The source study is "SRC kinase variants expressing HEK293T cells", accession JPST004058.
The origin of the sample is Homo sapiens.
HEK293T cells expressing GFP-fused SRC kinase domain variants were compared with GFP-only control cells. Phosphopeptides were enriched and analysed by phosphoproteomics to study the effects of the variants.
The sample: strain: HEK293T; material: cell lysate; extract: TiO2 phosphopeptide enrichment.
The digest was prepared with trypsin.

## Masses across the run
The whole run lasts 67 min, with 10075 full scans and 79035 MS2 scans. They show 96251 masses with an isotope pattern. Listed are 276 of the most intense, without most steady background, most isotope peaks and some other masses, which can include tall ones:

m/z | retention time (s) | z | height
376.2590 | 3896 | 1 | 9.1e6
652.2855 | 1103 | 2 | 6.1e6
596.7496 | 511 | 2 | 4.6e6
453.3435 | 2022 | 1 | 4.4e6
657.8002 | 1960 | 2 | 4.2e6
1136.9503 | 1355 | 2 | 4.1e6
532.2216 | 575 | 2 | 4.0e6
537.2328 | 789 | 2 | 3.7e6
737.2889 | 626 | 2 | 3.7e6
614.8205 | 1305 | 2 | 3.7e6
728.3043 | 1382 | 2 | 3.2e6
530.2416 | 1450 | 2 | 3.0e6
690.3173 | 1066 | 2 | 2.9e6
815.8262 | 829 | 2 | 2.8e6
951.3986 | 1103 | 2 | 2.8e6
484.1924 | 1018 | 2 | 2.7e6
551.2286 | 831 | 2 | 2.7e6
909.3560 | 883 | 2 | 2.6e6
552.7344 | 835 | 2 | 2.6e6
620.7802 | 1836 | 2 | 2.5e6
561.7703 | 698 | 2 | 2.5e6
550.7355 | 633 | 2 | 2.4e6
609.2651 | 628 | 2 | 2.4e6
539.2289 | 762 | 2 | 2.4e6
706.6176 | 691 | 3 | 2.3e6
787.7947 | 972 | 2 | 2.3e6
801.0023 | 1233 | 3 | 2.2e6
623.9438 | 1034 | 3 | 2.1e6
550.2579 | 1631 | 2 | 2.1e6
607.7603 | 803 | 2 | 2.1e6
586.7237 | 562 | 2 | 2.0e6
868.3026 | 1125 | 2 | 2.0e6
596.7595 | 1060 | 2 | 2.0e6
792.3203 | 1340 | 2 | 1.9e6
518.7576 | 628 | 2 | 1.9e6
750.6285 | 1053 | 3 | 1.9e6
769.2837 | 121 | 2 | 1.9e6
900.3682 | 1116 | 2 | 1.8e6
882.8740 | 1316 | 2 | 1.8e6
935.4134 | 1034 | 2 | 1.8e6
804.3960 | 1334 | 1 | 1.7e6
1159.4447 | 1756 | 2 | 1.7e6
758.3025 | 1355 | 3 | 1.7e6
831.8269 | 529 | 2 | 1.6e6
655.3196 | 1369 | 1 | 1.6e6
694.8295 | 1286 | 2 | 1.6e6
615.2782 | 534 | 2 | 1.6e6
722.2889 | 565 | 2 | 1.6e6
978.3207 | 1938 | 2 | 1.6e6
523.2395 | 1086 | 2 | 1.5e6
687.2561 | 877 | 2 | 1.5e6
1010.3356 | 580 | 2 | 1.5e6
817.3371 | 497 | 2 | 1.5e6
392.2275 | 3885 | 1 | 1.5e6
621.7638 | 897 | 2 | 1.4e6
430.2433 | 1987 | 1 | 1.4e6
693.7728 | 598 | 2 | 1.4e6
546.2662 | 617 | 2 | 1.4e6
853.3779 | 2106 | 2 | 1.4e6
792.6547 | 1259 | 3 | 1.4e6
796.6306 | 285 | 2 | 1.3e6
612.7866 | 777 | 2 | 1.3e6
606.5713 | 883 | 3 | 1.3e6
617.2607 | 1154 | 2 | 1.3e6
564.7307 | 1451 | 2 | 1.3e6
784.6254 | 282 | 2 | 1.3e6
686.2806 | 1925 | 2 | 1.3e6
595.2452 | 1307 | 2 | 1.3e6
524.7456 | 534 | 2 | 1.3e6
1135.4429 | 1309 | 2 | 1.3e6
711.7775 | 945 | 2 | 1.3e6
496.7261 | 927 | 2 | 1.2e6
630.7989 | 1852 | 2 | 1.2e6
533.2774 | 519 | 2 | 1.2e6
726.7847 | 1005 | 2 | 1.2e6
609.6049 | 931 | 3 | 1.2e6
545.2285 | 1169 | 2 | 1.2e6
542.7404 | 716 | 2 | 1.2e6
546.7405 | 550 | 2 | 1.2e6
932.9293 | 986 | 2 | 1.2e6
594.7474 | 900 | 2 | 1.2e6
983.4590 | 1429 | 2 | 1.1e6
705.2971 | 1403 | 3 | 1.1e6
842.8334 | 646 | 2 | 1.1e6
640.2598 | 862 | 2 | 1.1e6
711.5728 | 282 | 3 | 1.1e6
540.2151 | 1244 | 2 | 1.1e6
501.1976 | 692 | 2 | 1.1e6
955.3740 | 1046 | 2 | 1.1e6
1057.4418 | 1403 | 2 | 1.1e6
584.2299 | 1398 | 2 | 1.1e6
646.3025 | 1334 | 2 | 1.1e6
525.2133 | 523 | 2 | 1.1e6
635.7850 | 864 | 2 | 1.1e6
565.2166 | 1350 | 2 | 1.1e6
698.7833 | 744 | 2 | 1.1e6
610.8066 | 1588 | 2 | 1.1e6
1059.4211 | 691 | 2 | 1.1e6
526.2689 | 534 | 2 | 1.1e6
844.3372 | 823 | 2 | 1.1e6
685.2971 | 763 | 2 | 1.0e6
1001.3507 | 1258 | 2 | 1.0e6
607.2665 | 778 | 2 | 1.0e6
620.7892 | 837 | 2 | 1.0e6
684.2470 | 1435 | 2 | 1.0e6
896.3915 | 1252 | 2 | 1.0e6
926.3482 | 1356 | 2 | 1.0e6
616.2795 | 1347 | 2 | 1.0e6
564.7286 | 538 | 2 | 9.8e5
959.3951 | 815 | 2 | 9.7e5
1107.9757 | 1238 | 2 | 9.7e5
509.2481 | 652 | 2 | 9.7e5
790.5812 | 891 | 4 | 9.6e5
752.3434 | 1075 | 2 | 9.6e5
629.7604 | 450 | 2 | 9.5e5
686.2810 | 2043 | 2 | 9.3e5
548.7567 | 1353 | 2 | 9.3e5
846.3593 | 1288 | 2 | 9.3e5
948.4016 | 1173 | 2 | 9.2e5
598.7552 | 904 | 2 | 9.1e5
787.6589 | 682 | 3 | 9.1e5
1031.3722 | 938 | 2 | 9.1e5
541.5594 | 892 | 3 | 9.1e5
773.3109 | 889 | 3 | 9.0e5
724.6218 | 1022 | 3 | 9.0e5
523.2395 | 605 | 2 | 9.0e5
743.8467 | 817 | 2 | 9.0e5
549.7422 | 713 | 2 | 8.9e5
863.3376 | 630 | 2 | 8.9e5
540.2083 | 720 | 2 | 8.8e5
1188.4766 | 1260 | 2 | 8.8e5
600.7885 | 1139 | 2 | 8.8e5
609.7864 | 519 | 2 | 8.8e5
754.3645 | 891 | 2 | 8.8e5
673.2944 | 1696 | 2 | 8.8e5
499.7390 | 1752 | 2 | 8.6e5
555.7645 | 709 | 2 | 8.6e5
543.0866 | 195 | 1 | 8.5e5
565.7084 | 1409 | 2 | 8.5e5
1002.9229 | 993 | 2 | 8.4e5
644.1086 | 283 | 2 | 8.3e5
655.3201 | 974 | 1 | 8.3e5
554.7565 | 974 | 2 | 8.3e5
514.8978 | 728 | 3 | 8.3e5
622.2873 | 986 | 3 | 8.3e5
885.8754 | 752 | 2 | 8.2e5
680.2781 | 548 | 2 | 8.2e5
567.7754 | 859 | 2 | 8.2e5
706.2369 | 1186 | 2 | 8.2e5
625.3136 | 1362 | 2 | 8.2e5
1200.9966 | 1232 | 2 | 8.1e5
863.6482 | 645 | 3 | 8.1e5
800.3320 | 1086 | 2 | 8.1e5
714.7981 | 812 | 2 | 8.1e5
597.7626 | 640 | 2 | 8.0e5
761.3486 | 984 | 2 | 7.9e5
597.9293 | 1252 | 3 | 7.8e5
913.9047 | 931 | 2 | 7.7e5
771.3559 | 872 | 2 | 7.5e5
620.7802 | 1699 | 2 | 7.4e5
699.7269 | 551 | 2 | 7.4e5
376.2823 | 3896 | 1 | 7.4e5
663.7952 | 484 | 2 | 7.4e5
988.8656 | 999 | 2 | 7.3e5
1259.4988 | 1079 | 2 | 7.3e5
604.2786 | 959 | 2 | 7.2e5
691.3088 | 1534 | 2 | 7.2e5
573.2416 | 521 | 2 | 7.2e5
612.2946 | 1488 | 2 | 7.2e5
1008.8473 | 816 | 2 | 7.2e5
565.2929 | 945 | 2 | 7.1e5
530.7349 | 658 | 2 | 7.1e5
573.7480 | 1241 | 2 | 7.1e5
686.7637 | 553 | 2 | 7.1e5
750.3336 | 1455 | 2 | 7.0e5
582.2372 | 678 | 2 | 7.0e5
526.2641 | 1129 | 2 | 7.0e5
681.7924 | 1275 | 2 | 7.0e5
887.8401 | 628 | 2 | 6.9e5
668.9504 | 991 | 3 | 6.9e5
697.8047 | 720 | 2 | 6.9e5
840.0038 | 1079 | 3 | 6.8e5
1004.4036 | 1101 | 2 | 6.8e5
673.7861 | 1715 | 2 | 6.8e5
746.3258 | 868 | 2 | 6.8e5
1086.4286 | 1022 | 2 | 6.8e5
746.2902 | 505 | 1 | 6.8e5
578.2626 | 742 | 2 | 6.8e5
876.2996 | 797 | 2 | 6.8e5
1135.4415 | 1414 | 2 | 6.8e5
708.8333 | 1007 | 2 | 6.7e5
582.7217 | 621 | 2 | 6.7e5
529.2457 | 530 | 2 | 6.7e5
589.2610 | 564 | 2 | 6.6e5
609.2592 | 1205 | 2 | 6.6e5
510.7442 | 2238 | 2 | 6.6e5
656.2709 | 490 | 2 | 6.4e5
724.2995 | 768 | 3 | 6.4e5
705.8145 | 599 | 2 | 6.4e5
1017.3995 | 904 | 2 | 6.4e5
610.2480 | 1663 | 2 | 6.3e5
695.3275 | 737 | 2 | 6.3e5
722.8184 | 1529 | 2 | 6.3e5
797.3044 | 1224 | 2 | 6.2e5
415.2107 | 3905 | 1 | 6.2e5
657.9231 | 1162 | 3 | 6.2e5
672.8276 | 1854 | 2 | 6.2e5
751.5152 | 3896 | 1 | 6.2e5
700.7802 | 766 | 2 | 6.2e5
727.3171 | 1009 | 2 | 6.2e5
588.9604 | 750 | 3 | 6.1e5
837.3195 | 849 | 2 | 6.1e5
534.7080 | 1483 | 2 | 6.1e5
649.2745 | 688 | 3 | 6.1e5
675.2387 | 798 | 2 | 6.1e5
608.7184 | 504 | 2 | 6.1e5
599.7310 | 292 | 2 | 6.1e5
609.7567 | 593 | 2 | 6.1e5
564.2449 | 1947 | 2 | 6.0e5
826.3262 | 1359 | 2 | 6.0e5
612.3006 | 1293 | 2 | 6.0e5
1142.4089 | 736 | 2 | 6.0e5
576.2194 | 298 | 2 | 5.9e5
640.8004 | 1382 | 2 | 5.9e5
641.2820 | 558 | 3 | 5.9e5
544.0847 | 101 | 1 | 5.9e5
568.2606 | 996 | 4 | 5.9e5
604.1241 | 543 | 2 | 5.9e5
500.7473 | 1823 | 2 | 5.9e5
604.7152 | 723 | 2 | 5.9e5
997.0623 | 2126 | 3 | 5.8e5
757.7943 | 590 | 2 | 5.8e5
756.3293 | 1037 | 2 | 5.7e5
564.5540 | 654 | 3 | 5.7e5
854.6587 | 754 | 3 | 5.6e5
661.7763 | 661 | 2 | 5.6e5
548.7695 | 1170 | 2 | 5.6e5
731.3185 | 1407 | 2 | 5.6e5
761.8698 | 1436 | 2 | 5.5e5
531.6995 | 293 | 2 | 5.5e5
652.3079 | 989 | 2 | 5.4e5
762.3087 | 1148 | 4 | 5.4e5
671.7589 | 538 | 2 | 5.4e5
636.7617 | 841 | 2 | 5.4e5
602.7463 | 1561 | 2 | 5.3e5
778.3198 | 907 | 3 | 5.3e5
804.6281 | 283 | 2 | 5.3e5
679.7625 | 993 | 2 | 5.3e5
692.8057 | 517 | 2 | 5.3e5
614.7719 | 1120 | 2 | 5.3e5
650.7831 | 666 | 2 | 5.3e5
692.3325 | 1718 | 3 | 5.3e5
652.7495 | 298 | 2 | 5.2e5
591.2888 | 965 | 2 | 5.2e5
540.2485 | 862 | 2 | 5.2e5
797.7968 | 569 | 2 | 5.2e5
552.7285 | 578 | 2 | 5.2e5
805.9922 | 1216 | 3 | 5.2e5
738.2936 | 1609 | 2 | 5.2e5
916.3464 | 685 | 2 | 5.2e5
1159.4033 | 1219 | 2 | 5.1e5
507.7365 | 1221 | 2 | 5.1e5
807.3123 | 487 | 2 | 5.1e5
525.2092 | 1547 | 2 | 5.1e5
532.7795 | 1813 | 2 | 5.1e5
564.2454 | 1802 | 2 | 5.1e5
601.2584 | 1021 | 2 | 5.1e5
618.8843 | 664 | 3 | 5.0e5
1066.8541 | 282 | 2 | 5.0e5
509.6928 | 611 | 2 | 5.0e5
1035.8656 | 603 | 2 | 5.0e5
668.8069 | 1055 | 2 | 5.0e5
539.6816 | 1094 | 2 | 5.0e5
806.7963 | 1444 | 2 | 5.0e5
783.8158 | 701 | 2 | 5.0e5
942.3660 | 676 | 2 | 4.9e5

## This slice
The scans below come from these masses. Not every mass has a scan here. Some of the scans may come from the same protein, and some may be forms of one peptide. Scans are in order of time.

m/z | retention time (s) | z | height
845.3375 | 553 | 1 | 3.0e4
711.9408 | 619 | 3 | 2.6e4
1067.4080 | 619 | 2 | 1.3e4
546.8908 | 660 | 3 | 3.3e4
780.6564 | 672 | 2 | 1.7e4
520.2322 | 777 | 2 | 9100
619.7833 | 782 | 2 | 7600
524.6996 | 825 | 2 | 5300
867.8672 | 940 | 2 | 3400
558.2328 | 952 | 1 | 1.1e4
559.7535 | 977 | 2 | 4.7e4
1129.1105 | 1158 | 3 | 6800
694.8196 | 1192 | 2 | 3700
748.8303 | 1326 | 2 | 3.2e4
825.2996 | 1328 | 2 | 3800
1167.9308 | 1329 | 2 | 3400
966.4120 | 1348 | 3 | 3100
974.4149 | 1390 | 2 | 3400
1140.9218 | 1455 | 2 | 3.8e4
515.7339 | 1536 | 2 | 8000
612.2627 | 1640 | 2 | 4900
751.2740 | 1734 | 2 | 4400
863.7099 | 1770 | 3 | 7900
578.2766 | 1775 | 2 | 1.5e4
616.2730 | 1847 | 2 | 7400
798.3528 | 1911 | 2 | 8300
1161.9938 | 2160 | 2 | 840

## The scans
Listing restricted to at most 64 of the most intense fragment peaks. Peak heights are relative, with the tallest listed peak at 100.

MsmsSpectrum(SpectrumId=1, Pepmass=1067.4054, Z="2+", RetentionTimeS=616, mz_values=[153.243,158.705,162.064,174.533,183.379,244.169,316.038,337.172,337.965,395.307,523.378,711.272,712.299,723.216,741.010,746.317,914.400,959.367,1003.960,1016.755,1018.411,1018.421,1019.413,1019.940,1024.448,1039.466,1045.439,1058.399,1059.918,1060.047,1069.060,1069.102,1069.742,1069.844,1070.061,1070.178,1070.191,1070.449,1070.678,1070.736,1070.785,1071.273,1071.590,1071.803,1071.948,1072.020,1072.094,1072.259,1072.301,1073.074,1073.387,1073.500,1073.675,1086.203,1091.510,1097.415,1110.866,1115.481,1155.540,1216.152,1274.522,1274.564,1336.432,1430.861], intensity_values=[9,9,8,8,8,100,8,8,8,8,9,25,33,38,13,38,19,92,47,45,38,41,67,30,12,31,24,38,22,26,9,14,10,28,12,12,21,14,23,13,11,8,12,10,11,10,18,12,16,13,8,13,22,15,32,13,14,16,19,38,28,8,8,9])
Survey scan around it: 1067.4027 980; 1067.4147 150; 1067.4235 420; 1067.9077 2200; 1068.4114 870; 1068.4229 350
Explained peaks: 244.169 (y2 +PK), 711.272 (y6), 1097.415 (y10), 959.367 (y18(2+)), 1155.540 (y11-H3PO4), 1018.421 (precursor-H3PO4(2+)), 1058.399 (precursor-H2O(2+))
Assignment: TDC(cam)SSGDASRPSSDNADS(ph)PK
Reliability: 85%
Competing matches: none close
Source protein: Rho guanine nucleotide exchange factor 12 (ARHGEF12, Q9NZN5)

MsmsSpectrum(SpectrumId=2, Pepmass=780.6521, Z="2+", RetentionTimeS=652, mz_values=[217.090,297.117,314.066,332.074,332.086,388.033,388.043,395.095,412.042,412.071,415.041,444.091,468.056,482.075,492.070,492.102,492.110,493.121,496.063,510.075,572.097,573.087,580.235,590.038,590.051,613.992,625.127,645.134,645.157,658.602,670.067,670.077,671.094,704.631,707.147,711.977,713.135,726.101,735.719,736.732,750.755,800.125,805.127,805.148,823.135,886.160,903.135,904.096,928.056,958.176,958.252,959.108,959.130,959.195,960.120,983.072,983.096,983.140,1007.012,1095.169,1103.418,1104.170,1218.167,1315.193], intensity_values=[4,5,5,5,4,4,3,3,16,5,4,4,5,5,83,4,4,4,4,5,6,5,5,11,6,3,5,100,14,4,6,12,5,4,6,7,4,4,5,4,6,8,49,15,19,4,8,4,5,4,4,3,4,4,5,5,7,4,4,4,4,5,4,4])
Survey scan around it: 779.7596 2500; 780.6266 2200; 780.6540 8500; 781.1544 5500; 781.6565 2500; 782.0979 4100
Explained peaks: -
Assignment: not identified

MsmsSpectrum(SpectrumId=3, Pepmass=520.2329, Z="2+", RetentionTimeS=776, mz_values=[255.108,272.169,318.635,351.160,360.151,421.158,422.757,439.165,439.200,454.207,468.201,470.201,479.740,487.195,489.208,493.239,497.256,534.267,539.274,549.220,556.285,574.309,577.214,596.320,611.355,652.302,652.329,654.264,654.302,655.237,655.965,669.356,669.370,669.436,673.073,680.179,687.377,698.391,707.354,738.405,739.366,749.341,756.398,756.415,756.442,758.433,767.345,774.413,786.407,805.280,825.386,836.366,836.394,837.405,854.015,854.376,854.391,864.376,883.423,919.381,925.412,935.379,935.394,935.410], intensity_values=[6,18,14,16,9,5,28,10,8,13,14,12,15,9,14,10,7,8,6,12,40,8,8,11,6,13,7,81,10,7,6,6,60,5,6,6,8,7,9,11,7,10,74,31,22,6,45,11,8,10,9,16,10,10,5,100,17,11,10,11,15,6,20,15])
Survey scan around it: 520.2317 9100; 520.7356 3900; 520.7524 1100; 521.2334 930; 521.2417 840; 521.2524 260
Explained peaks: 272.169 (y2 +PR), 439.165 (y3 +S(ph)), 654.264 (y5 +SQ), 767.345 (y6 +L), 854.376 (y7 +S), 925.412 (y8 +A), 421.158 (y3-H2O), 549.220 (y4-H2O), 556.285 (y5-H3PO4), 669.370 (y6-H3PO4), 749.341 (y6-H2O), 756.398 (y7-H3PO4), 836.366 (y7-H2O), 454.207 (y8-H2O(2+)), 255.108 (b3-H2O)
Assignment: NASLSQS(ph)PR
Reliability: 98%
Competing matches: none close
Source protein: WD repeat-containing protein 91 (WDR91, A4D1P6)

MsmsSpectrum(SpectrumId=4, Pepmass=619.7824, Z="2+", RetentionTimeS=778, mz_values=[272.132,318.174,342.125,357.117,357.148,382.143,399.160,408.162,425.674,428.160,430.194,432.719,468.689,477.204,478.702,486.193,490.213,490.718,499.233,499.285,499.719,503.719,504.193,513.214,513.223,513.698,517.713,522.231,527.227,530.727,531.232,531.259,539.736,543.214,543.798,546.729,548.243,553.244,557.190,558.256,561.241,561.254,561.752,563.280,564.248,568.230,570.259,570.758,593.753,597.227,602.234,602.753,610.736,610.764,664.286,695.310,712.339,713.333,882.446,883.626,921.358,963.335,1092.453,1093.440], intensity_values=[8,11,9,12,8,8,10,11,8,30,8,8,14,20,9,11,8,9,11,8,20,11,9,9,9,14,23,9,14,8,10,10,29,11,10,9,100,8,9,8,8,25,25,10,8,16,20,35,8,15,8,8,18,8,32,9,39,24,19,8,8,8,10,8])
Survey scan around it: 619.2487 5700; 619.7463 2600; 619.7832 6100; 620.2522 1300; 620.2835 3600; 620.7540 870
Explained peaks: 318.174 (y3 +GNK), 712.339 (y6 +HQE), 882.446 (y8 +AV), 357.117 (b2 +LY(ph)), 428.160 (b3 +A), 527.227 (b4 +V), 664.286 (b5 +H), 1092.453 (b9), 546.729 (b9(2+)), 430.194 (y4-NH3), 558.256 (y5-NH3), 695.310 (y6-NH3), 432.719 (y8-H2O(2+)), 499.233 (a4)
Assignment: LY(ph)AVHQEGNK
Reliability: 99%
Competing matches: none close
Source protein: T-complex protein 1 subunit theta (CCT8, P50990)

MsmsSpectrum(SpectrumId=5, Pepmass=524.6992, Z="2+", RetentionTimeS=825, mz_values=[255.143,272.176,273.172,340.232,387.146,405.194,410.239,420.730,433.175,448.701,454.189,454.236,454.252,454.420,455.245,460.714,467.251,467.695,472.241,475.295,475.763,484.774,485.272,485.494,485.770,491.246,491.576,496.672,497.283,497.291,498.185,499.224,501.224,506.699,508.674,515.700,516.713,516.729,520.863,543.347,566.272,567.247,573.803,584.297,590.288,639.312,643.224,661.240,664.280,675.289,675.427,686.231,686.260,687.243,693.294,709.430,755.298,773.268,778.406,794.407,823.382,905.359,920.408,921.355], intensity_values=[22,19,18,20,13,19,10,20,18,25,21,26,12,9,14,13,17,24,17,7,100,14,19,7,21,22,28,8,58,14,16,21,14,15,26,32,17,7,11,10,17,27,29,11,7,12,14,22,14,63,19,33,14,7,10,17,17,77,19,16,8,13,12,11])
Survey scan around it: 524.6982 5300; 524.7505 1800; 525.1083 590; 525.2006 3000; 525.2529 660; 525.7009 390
Explained peaks: 272.176 (y2 +PR), 686.231 (y5 +SC(cam)S(ph)), 773.268 (y6 +S), 255.143 (y2-NH3), 501.224 (y4-H3PO4), 675.289 (y6-H3PO4), 433.175 (b4-NH3), 515.700 (precursor-H2O(2+))
Assignment: QFSSC(cam)S(ph)PR
Reliability: 95%
Competing matches: none close
Source protein: Microtubule-associated serine/threonine-protein kinase 2 (MAST2, Q6P0Q8) (or a close relative)

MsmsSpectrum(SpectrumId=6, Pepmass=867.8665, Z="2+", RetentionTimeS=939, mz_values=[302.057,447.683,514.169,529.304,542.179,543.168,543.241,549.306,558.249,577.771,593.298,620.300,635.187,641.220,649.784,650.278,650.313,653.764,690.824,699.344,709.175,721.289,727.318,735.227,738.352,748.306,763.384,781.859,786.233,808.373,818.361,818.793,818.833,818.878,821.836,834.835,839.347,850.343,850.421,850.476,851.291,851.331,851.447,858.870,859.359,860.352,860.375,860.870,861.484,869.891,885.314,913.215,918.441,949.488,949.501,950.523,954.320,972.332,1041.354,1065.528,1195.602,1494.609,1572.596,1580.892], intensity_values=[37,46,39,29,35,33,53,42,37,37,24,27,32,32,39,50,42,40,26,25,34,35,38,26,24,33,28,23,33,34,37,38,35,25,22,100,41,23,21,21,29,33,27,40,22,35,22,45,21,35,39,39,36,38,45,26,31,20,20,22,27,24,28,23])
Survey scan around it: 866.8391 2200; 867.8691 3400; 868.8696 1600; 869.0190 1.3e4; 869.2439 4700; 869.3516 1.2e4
Explained peaks: 763.384 (y7), 850.421 (y8 +S), 949.501 (y9 +V), 839.347 (y15(2+)), 786.233 (b7), 885.314 (b8 +V), 972.332 (b9 +S), 954.320 (b9-H2O), 818.878 (precursor-H3PO4(2+)), 858.870 (precursor-H2O(2+)), 859.359 (precursor-NH3(2+))
Assignment: GPSY(ph)GEDVSNTTTAQK
Reliability: 85%
Competing matches: GPS(ph)YGEDVSNTTTAQK (prob. 5%)
The peaks do not settle the modification site.
Source protein: Protein PML (PML, P29590)

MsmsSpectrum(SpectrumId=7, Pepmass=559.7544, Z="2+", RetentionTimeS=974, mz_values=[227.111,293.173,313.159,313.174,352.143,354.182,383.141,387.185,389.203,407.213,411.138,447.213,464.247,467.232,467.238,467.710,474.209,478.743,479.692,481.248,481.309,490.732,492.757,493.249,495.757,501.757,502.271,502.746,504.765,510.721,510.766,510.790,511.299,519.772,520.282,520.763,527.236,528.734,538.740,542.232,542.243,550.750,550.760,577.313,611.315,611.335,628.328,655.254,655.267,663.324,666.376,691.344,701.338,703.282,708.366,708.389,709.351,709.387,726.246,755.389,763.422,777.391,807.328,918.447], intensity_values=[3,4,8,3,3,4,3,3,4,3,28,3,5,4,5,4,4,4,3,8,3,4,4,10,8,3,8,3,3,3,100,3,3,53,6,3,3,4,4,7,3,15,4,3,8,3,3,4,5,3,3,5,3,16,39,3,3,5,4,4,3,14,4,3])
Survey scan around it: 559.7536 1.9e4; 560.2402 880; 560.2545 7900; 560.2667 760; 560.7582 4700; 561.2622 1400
Explained peaks: 464.247 (y4), 611.315 (y5 +F), 708.366 (y6 +P), 411.138 (b3 +SRS(ph)), 655.254 (b5 +PF), 691.344 (y6-NH3), 777.391 (y7-H3PO4), 389.203 (y7-H3PO4(2+)), 227.111 (b2-NH3), 313.159 (b3-H3PO4), 383.141 (a3), 510.766 (precursor-H3PO4(2+)), 550.750 (precursor-H2O(2+))
Assignment: SRS(ph)PFSTTR
Reliability: 95%
Competing matches: none close
Source protein: E3 ubiquitin-protein ligase Praja-1 (PJA1, Q8NG27)

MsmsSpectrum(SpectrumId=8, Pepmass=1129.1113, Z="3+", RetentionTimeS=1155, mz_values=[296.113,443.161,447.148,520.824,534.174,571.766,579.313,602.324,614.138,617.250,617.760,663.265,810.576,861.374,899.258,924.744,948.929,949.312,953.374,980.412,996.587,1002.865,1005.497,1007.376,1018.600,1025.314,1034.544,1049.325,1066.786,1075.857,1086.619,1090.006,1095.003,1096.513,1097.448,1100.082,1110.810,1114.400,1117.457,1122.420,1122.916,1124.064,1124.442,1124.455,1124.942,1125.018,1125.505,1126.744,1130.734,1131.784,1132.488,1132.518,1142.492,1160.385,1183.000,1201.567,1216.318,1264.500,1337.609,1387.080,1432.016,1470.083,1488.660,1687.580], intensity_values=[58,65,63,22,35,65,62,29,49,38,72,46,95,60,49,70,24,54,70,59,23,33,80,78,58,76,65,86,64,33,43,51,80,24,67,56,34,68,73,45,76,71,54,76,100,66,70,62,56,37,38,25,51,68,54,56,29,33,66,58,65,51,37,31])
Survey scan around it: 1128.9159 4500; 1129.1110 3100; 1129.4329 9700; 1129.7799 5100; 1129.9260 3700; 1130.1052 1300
Explained peaks: 1142.492 (y9), 1124.942 (y19(2+)), 1470.083 (y27(2+)), 534.174 (b5), 1002.865 (b19(2+)), 1122.420 (b22(2+) +PAA), 1122.916 (b22(2+) M+1)
Assignment: SDDESPSTSSGSS(ph)DADQRDPAAPEPEEQEER
Reliability: 10%
Competing matches: SDDESPSTSSGS(ph)SDADQRDPAAPEPEEQEER (prob. 10%); SDDESPSTSS(ph)GSSDADQRDPAAPEPEEQEER (prob. 10%); SDDES(ph)PSTSSGSSDADQRDPAAPEPEEQEER (prob. 10%)
The peaks do not settle the modification site.
Source protein: Ubiquitin-conjugating enzyme E2 E3 (UBE2E3, Q969T4), if the peptide is right

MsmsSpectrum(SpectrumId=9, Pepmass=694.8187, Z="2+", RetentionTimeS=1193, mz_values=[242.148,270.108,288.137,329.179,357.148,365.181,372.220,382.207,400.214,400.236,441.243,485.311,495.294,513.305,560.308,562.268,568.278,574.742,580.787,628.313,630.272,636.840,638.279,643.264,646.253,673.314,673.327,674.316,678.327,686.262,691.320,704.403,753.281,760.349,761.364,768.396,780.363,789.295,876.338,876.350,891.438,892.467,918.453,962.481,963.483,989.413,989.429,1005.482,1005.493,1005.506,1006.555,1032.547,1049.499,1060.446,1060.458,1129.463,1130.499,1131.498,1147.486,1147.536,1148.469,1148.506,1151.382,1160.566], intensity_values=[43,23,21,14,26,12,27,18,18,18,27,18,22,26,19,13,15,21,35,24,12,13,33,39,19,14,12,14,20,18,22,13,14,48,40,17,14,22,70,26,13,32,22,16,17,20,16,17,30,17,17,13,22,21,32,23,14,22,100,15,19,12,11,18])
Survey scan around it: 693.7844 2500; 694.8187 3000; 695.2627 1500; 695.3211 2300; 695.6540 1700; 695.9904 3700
Explained peaks: 789.295 (y7), 876.338 (y8 +S), 989.413 (y9 +L), 1060.458 (y10 +A), 1147.486 (y11 +S), 638.279 (y12(2+) +Q), 242.148 (b2 +LQ), 329.179 (b3 +S), 400.214 (b4 +A), 513.305 (b5 +L), 691.320 (y7-H3PO4), 891.438 (y9-H3PO4), 962.481 (y10-H3PO4), 1049.499 (y11-H3PO4), 1129.463 (y11-H2O), 382.207 (b4-H2O), 495.294 (b5-H2O), 372.220 (a4), 963.483 (y10-H3PO4 M+1)
Assignment: LQSALSSSTS(ph)AEK
Reliability: 40%
Competing matches: LQSALSS(ph)STSAEK (prob. 25%); LQSALSSS(ph)TSAEK (prob. 20%); LQSALSSST(ph)SAEK (prob. 15%)
The peaks do not settle the modification site.
Source protein: Etoposide-induced protein 2.4 homolog (EI24, O14681)

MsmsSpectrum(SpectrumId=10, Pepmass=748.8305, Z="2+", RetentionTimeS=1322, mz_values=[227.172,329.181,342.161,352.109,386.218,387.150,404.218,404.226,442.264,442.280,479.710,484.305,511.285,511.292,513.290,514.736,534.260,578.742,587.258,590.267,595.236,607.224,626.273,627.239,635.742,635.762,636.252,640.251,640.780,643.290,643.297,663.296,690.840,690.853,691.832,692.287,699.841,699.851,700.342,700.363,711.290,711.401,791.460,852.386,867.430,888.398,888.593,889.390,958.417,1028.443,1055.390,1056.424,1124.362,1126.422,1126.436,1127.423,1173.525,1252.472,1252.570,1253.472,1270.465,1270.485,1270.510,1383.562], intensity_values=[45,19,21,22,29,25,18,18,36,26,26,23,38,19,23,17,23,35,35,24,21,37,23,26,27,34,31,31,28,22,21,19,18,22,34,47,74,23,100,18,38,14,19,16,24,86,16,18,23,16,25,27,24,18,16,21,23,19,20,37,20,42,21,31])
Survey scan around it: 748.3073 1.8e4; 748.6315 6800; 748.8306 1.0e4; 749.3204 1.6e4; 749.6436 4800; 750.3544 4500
Explained peaks: 404.218 (y3 +QEK), 888.398 (y7), 1055.390 (y8 +S(ph)), 1126.436 (y9 +A), 607.224 (y10(2+) +S), 1270.485 (y11 +G), 635.742 (y11(2+)), 1383.562 (y12 +L), 692.287 (y12(2+)), 227.172 (b2 +IL), 442.264 (b5 +GSA), 1028.443 (y9-H3PO4), 514.736 (y9-H3PO4(2+)), 1252.472 (y11-H2O), 1253.472 (y11-NH3), 627.239 (y11-NH3(2+)), 643.297 (y12-H3PO4(2+)), 511.285 (b6-H3PO4), 1252.570 (b12-H3PO4), 699.841 (precursor-H3PO4(2+)), 329.181 (internal-LGSA), 387.150 (internal-EEQ), 700.342 (precursor-H3PO4(2+) M+1)
Assignment: ILGSAS(ph)PEEEQEK
Reliability: 99%
Competing matches: none close
Source protein: SUZ RNA-binding domain-containing (SZRD1, Q7Z422)

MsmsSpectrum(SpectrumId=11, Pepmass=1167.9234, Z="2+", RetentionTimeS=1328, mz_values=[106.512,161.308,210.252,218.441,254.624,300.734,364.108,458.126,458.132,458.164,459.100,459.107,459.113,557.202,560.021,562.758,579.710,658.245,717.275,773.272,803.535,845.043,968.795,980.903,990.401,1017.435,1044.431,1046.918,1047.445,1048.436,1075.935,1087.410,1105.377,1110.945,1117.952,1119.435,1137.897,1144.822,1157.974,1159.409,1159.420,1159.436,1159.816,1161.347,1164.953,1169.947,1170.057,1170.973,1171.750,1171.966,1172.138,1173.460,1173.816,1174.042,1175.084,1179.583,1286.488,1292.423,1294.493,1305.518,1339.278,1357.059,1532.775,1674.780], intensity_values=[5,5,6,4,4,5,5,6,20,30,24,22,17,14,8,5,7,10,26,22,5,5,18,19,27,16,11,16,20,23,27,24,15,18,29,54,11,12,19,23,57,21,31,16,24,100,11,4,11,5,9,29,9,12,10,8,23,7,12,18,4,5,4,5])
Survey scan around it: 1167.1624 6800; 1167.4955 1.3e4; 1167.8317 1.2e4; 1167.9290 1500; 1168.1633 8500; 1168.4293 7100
Explained peaks: 458.126 (y4), 557.202 (y5 +V), 658.245 (y6 +T), 773.272 (y7 +D), 1044.431 (b10), 1173.460 (b11 +E), 717.275 (b13(2+) +ME), 1046.918 (b19(2+)), 1286.488 (b12-H2O), 980.903 (b18-H2O(2+)), 1159.420 (precursor-NH3(2+))
Assignment: RSGPTDDGEEEMEEDTVTNGS(ph)
Reliability: 40%
Competing matches: RSGPTDDGEEEMEEDTVT(ph)NGS (prob. 40%); RSGPTDDGEEEMEEDT(ph)VTNGS (prob. 10%)
The peaks do not settle the modification site.
Source protein: U2 small nuclear ribonucleoprotein A' (SNRPA1, P09661)

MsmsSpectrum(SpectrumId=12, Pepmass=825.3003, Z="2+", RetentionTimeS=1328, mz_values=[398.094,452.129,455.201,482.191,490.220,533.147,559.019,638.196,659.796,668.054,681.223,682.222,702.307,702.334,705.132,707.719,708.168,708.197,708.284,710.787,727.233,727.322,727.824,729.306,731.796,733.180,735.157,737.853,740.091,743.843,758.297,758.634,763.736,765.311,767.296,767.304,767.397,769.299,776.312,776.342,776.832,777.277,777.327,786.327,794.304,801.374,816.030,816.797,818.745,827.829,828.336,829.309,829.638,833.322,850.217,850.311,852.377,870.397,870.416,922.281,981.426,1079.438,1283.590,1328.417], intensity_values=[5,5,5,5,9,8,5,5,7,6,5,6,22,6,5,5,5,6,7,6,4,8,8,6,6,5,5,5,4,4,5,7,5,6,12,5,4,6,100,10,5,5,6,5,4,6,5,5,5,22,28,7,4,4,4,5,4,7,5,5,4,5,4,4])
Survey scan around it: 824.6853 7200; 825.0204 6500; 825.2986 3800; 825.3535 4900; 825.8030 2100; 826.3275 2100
Explained peaks: 490.220 (y4), 702.307 (y6 +PD), 801.374 (y7 +V), 452.129 (b3 +HFS(ph)), 682.222 (b5 +TE), 870.397 (y8-H3PO4), 455.201 (b4-H3PO4), 850.311 (b7-H3PO4), 776.312 (precursor-H3PO4(2+)), 816.797 (precursor-NH3(2+)), 398.094 (internal-S(ph)TE)
Assignment: HFS(ph)TES(ph)VPDEEGR
Reliability: 75%
Competing matches: HFST(ph)ES(ph)VPDEEGR (prob. 20%)
The peaks do not settle the modification site.
Source protein: Microtubule-associated serine/threonine-protein kinase 2 (MAST2, Q6P0Q8)

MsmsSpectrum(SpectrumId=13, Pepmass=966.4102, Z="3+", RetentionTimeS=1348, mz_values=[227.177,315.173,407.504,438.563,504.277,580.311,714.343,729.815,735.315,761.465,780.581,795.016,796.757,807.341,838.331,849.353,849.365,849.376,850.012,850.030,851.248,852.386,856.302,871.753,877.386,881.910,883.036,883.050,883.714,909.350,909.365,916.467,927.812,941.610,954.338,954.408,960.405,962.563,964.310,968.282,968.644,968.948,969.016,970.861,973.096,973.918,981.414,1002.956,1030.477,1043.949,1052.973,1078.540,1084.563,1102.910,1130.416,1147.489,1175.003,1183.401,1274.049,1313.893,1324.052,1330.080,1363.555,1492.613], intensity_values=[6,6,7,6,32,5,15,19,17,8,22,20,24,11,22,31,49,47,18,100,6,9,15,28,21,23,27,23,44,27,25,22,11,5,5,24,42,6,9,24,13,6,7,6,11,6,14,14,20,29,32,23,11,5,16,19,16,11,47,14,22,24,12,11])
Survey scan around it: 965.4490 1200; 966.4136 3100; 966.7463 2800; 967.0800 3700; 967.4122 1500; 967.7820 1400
Explained peaks: 504.277 (y4), 1052.973 (y20(2+)), 849.365 (y23(3+) +PTY(ph)), 1324.052 (y24(2+) +T), 838.331 (b15(2+)), 981.414 (b18(2+) +QSA), 1043.949 (y20-H2O(2+)), 960.405 (precursor-H2O(3+))
Assignment: YSTPTY(ph)TGGQSESHVQSASEDTVTER
Reliability: 45%
Competing matches: none close
Source protein: tRNA (guanine(27)-N(2))-dimethyltransferase (TRMT1L, Q7Z2T5), if the peptide is right

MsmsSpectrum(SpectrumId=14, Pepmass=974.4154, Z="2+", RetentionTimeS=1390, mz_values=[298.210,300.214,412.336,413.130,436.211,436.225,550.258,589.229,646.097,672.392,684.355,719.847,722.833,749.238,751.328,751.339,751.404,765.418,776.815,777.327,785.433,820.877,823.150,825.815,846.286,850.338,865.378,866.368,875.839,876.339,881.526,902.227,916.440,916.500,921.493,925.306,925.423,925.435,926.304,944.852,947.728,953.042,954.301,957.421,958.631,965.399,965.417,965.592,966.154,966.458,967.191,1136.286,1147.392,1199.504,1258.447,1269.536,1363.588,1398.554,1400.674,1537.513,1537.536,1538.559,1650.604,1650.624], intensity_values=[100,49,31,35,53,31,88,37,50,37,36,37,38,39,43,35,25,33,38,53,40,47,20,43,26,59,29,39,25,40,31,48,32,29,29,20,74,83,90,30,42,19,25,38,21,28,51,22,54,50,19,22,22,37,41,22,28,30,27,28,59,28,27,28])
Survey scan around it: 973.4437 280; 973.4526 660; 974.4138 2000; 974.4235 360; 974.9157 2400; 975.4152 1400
Explained peaks: 436.211 (y4), 550.258 (y5 +N), 865.378 (y8 +DAE), 1147.392 (y10 +DS(ph)), 1537.536 (y14), 1650.604 (y15 +I), 825.815 (y15(2+)), 298.210 (b3 +VVV), 672.392 (b7), 1269.536 (b12), 1398.554 (b13 +E), 776.815 (y15-H3PO4(2+)), 925.423 (precursor-H3PO4(2+)), 965.399 (precursor-H2O(2+))
Assignment: VVVISSSEDS(ph)DAENSSSR
Reliability: 85%
Competing matches: none close
Source protein: Protein PML (PML, P29590)

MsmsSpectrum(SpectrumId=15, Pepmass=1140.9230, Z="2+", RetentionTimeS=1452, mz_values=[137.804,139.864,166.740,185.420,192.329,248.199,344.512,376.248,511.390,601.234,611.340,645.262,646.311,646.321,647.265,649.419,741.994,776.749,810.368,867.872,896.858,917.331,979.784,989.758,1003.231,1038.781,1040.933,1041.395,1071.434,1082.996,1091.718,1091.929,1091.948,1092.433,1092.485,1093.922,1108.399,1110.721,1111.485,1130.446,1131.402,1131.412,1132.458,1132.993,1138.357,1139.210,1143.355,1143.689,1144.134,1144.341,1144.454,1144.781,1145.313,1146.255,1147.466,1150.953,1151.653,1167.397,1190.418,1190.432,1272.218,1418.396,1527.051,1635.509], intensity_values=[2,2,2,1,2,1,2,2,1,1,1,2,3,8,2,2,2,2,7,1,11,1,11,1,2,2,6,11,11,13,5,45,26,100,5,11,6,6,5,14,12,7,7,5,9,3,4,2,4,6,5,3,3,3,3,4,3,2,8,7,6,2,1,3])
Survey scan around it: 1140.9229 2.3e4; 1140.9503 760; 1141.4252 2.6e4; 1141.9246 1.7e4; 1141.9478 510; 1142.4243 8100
Explained peaks: 917.331 (y7), 1190.432 (y10 +ASD), 1635.509 (y13 +YS(ph)D), 646.311 (b6), 1091.929 (precursor-H3PO4(2+)), 1092.433 (precursor-H3PO4(2+) M+1)
Assignment: LSSSDRYS(ph)DASDDSFS(ph)EPR
Reliability: 20%
Competing matches: LSSSDRYS(ph)DASDDS(ph)FSEPR (prob. 10%); LSSSDRY(ph)SDASDDSFS(ph)EPR (prob. 10%); LSSSDRY(ph)SDASDDS(ph)FSEPR (prob. 5%)
The peaks do not settle the modification site.
Source protein: CTP synthase 2 (CTPS2, Q9NRF8), if the peptide is right

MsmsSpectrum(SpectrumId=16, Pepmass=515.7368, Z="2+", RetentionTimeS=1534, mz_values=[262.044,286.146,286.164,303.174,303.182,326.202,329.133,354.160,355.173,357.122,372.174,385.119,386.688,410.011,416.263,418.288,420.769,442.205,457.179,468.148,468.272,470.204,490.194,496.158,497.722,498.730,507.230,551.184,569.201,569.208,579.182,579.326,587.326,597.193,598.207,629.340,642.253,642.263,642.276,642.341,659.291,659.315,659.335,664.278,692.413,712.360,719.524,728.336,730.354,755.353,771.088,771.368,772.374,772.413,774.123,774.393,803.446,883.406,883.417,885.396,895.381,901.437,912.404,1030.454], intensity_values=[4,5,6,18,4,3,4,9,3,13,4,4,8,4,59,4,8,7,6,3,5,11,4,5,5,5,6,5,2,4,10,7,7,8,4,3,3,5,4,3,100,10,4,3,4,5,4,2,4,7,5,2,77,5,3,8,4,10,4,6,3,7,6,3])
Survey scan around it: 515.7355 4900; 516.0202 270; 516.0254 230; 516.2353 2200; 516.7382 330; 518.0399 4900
Explained peaks: 303.174 (y2 +QR), 416.263 (y3 +L), 659.291 (y4 +Y(ph)), 772.374 (y5 +L), 386.688 (y5(2+)), 372.174 (b3 +EEL), 286.146 (y2-NH3), 642.263 (y4-NH3), 755.353 (y5-NH3), 883.406 (y6-H2O), 442.205 (y6-H2O(2+)), 354.160 (b3-H2O), 597.193 (b4-H2O), 507.230 (precursor-NH3(2+)), 1030.454 (precursor), 357.122 (internal-LY(ph)), 470.204 (internal-LY(ph)L)
Assignment: EELY(ph)LQR
Reliability: 98%
Competing matches: none close
Source protein: Structural maintenance of chromosomes protein 4 (SMC4, Q9NTJ3)

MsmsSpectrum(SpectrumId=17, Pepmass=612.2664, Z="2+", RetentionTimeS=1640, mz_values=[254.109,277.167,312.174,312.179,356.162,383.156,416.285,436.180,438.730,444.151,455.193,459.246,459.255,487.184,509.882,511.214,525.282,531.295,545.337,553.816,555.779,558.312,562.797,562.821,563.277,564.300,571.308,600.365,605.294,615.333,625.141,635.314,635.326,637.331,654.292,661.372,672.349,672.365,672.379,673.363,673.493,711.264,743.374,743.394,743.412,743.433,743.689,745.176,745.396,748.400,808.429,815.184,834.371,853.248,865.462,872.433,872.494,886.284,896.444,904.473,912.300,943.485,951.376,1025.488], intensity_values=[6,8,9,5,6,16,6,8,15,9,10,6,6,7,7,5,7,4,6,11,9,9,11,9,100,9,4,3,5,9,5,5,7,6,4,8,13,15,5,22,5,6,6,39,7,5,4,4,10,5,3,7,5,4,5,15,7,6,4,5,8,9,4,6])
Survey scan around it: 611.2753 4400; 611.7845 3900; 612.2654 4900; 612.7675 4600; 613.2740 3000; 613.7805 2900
Explained peaks: 312.179 (y2 +HR), 459.246 (y3 +F), 558.312 (y4 +V), 615.333 (y5 +G), 672.365 (y6 +G), 743.394 (y7 +A), 872.433 (y8 +E), 943.485 (y9 +A), 254.109 (b3-H3PO4), 383.156 (b4-H3PO4), 511.214 (b6-H3PO4), 563.277 (precursor-H3PO4(2+))
Assignment: (ac)-S(ph)AAEAGGVFHR
Reliability: 99%
Competing matches: none close
Source protein: Serine/threonine-protein phosphatase CPPED1 (CPPED1, Q9BRF8)

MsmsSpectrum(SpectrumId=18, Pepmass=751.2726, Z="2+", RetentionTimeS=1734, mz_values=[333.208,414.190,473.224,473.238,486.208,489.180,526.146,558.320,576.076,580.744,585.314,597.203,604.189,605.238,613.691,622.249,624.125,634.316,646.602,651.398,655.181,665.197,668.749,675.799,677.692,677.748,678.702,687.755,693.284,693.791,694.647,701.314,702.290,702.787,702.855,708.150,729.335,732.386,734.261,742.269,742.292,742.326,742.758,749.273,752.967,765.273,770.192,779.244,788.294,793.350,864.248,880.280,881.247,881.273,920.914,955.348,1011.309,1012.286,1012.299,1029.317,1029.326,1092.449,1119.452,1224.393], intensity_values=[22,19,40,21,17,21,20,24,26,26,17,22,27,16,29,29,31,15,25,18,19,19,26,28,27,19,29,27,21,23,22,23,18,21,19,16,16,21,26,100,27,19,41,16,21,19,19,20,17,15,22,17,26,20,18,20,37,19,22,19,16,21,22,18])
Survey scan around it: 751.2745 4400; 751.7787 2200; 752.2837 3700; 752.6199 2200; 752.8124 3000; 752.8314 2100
Explained peaks: 473.224 (y4), 770.192 (b6), 1029.326 (b8 +KM), 677.748 (b11(2+) +PDL), 580.744 (y10-H3PO4(2+)), 624.125 (b5-NH3), 880.280 (b7-H2O), 881.247 (b7-NH3), 1011.309 (b8-H2O), 1012.299 (b8-NH3), 1224.393 (b10-NH3), 668.749 (b11-H2O(2+)), 702.290 (precursor-H3PO4(2+)), 742.269 (precursor-H2O(2+)), 742.758 (precursor-NH3(2+)), 702.787 (precursor-H3PO4(2+) M+1)
Assignment: QDS(ph)DDEKMPDLE
Reliability: 50%
Competing matches: none close
Source protein: Prostaglandin E synthase 3 (PTGES3, Q15185), if the peptide is right

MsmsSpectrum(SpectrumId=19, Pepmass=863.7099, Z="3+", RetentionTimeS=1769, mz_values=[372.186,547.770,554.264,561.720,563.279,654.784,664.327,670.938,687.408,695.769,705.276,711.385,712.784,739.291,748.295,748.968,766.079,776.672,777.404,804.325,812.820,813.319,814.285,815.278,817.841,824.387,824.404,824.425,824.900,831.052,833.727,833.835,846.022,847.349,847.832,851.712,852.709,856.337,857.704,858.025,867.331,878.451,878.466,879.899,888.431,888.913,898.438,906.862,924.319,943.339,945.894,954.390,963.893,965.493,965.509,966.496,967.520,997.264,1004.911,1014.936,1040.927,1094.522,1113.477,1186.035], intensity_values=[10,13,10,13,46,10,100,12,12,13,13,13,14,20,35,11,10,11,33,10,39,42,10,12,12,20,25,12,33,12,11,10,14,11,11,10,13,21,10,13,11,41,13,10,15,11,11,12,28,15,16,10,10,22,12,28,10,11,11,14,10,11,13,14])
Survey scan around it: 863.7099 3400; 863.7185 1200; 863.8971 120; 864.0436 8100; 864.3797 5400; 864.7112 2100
Explained peaks: 563.279 (y5), 664.327 (y6 +T), 777.404 (y7 +L), 878.451 (y8 +T), 965.493 (y9 +S), 1094.522 (y10 +E), 547.770 (y10(2+)), 824.387 (y15(2+)), 888.431 (y16(2+) +Q), 1113.477 (y20(2+)), 814.285 (b7), 712.784 (b12(2+)), 748.295 (b13(2+) +A), 812.820 (b14(2+) +E), 856.337 (b15(2+) +S), 906.862 (b16(2+) +T), 879.899 (y16-NH3(2+)), 924.319 (b8-H2O), 739.291 (b13-H2O(2+)), 847.832 (b15-NH3(2+)), 954.390 (b17-H2O(2+)), 1004.911 (b18-H2O(2+)), 831.052 (precursor-H3PO4(3+)), 857.704 (precursor-H2O(3+)), 858.025 (precursor-NH3(3+)), 813.319 (b14(2+) M+1)
Assignment: EPHS(ph)PADQPEQQAESTLTSAETR
Reliability: 90%
Competing matches: none close
Source protein: Zinc finger protein 106 (ZNF106, Q9H2Y7)

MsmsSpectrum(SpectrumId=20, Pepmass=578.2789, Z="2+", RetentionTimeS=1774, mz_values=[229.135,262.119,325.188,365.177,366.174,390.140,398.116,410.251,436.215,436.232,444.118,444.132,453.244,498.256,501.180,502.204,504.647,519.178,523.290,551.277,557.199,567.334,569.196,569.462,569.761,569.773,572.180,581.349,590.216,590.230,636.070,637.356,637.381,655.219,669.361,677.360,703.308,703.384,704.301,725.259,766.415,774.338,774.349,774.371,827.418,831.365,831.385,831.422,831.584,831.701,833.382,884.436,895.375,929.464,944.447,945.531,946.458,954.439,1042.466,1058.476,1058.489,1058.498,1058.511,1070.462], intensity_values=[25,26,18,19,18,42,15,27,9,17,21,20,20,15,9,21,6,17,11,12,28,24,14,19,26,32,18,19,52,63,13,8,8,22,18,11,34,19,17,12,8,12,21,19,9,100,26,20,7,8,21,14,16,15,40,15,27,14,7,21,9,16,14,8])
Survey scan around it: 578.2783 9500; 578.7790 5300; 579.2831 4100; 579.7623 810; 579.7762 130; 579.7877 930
Explained peaks: 390.140 (y2 +Y(ph)K), 519.178 (y3 +E), 590.216 (y4 +A), 703.308 (y5 +I), 774.349 (y6 +A), 831.365 (y7 +G), 944.447 (y8 +L), 1058.489 (y9 +N), 325.188 (b3 +PNL), 453.244 (b5 +GA), 637.356 (b7 +IA), 766.415 (b8 +E), 501.180 (y3-H2O), 365.177 (b4-NH3), 436.215 (b5-NH3), 569.761 (precursor-NH3(2+)), 444.118 (internal-AEY(ph)), 557.199 (internal-IAEY(ph))
Assignment: PNLGAIAEY(ph)K
Reliability: 99%
Competing matches: none close
Source protein: Structural maintenance of chromosomes protein 4 (SMC4, Q9NTJ3)

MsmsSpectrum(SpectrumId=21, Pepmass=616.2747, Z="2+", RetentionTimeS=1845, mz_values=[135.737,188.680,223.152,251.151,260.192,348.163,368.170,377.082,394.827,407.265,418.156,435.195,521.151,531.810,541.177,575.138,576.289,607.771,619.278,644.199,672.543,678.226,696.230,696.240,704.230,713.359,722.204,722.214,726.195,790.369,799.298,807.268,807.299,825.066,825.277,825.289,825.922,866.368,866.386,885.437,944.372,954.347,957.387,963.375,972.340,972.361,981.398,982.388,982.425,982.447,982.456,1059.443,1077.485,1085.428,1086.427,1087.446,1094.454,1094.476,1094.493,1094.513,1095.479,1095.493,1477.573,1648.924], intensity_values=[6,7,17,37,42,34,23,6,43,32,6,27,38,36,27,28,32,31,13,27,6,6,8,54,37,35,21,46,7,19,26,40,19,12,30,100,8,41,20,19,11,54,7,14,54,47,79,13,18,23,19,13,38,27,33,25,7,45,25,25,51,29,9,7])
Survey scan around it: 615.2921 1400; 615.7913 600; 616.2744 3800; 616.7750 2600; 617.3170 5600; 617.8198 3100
Explained peaks: 260.192 (y2 +LK), 407.265 (y3 +F), 866.368 (y6 +SY(ph)E), 981.398 (y7 +D), 1094.476 (y8 +L), 251.151 (b2 +HL), 696.240 (b5 +DSY(ph)), 825.277 (b6 +E), 972.340 (b7 +F), 1085.428 (b8 +L), 963.375 (y7-H2O), 348.163 (b3-H2O), 435.195 (b4-H2O), 678.226 (b5-H2O), 807.268 (b6-H2O), 954.347 (b7-H2O), 223.152 (a2), 607.771 (precursor-NH3(2+)), 575.138 (internal-DSY(ph)E), 1086.427 (b8 M+1), 1095.479 (y8 M+1)
Assignment: HLDSY(ph)EFLK
Reliability: 99%
Competing matches: none close
Source protein: Centromere protein R (ITGB3BP, Q13352)

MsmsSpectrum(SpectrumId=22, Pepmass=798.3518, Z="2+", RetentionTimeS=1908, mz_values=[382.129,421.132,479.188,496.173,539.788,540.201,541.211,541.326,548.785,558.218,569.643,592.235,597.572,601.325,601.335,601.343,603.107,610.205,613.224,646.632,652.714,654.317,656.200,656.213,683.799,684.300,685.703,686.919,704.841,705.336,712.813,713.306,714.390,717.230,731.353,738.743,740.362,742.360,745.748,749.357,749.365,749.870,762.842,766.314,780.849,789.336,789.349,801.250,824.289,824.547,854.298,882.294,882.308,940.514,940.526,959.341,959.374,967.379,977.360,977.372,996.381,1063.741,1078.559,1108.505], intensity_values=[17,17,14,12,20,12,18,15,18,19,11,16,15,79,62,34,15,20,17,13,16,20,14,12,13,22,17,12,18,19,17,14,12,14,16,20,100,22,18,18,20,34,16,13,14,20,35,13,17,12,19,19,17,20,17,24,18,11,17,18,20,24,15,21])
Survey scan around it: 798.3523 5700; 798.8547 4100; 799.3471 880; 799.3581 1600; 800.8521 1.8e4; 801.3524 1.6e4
Explained peaks: 601.335 (y5), 940.514 (y8 +PEL), 683.799 (y12(2+)), 762.842 (y14(2+) +TG), 656.200 (b7), 882.294 (b9 +PE), 548.785 (y10-H3PO4(2+)), 558.218 (b7-H3PO4), 977.360 (b10-H2O), 854.298 (a9), 749.365 (precursor-H3PO4(2+)), 789.349 (precursor-H2O(2+)), 749.870 (precursor-H3PO4(2+) M+1)
Assignment: ATGDGSS(ph)PELPSLER
Reliability: 75%
Competing matches: ATGDGS(ph)SPELPSLER (prob. 15%)
The peaks do not settle the modification site.
Source protein: Zinc finger protein 106 (ZNF106, Q9H2Y7)

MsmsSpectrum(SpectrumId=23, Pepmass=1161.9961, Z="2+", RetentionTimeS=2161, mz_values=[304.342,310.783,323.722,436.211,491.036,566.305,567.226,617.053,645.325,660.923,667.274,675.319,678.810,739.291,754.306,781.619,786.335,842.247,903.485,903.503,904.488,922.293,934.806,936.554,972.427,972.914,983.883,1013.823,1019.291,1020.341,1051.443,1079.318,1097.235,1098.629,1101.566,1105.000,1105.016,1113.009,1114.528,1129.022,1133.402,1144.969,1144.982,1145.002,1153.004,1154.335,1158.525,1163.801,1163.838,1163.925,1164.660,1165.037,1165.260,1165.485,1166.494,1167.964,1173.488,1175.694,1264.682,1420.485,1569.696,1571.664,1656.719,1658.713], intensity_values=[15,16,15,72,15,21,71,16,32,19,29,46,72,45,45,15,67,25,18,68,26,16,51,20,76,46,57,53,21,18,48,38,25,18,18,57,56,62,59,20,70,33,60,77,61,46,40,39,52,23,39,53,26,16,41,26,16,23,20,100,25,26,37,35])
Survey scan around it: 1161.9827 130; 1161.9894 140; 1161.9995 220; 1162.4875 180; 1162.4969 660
Explained peaks: 436.211 (y4), 903.485 (y9), 1569.696 (y15), 1656.719 (y16 +S), 972.427 (y18(2+) +WT), 667.274 (b5), 754.306 (b6 +S), 1051.443 (b9 +PAE), 1420.485 (b12 +DSS(ph)), 1113.009 (precursor-H3PO4(2+)), 1153.004 (precursor-H2O(2+))
Assignment: YSEWTSPAEDSS(ph)PGISLSSSR
Reliability: 50%
Competing matches: YSEWTSPAEDS(ph)SPGISLSSSR (prob. 40%)
The peaks do not settle the modification site.
Source protein: RecQ-like DNA helicase BLM (BLM, P54132)

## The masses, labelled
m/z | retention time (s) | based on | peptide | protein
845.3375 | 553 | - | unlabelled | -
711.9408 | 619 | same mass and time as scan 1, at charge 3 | TDC(cam)SSGDASRPSSDNADS(ph)PK | ARHGEF12
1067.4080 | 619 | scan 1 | TDC(cam)SSGDASRPSSDNADS(ph)PK | ARHGEF12
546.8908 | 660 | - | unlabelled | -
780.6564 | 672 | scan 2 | unlabelled | -
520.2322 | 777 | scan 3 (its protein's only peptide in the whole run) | NASLSQS(ph)PR | WDR91 (rests on one peptide)
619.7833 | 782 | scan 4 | LY(ph)AVHQEGNK | CCT8
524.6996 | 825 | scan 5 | QFSSC(cam)S(ph)PR | MAST2 (or a close relative)
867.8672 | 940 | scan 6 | GPSY(ph)GEDVSNTTTAQK (site uncertain) | PML
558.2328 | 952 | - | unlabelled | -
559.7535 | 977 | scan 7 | SRS(ph)PFSTTR | PJA1
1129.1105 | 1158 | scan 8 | SDDESPSTSSGSS(ph)DADQRDPAAPEPEEQEER (only a guess) | UBE2E3, if the peptide is right
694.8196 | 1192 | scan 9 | LQSALSSSTS(ph)AEK (site uncertain) | EI24
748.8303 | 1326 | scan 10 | ILGSAS(ph)PEEEQEK | SZRD1
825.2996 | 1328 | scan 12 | HFS(ph)TES(ph)VPDEEGR (site uncertain) | MAST2
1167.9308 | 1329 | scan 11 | RSGPTDDGEEEMEEDTVTNGS(ph) (site uncertain) | SNRPA1
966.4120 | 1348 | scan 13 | YSTPTY(ph)TGGQSESHVQSASEDTVTER (only a guess) | TRMT1L, if the peptide is right
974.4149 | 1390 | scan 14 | VVVISSSEDS(ph)DAENSSSR | PML
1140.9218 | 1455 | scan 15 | LSSSDRYS(ph)DASDDSFS(ph)EPR (only a guess) | CTPS2, if the peptide is right
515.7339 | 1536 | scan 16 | EELY(ph)LQR | SMC4
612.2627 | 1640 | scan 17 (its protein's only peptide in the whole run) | (ac)-S(ph)AAEAGGVFHR | CPPED1 (rests on one peptide)
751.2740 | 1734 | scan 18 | QDS(ph)DDEKMPDLE (uncertain) | PTGES3, if the peptide is right
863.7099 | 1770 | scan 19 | EPHS(ph)PADQPEQQAESTLTSAETR | ZNF106
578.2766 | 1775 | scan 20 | PNLGAIAEY(ph)K | SMC4
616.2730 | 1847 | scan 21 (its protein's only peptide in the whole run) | HLDSY(ph)EFLK | ITGB3BP (rests on one peptide)
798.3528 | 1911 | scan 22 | ATGDGSS(ph)PELPSLER (site uncertain) | ZNF106
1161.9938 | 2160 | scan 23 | YSEWTSPAEDSS(ph)PGISLSSSR (site uncertain) | BLM

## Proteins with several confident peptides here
- Scans 5 and 12: 2 peptides of Microtubule-associated serine/threonine-protein kinase 2 (MAST2, Q6P0Q8). These scans cover residues 276-288 and 841-848 of its 1798 residues. 1 of the peptides could also come from a close relative.
- Scans 6 and 14: 2 peptides of Protein PML (PML, P29590). These scans cover residues 461-476 and 556-573 of its 882 residues.
- Scans 16 and 20: 2 peptides of Structural maintenance of chromosomes protein 4 (SMC4, Q9NTJ3). These scans cover residues 1088-1097 and 1100-1106 of its 1288 residues.
- Scans 19 and 22: 2 peptides of Zinc finger protein 106 (ZNF106, Q9H2Y7). These scans cover residues 1020-1034 and 1325-1347 of its 1883 residues.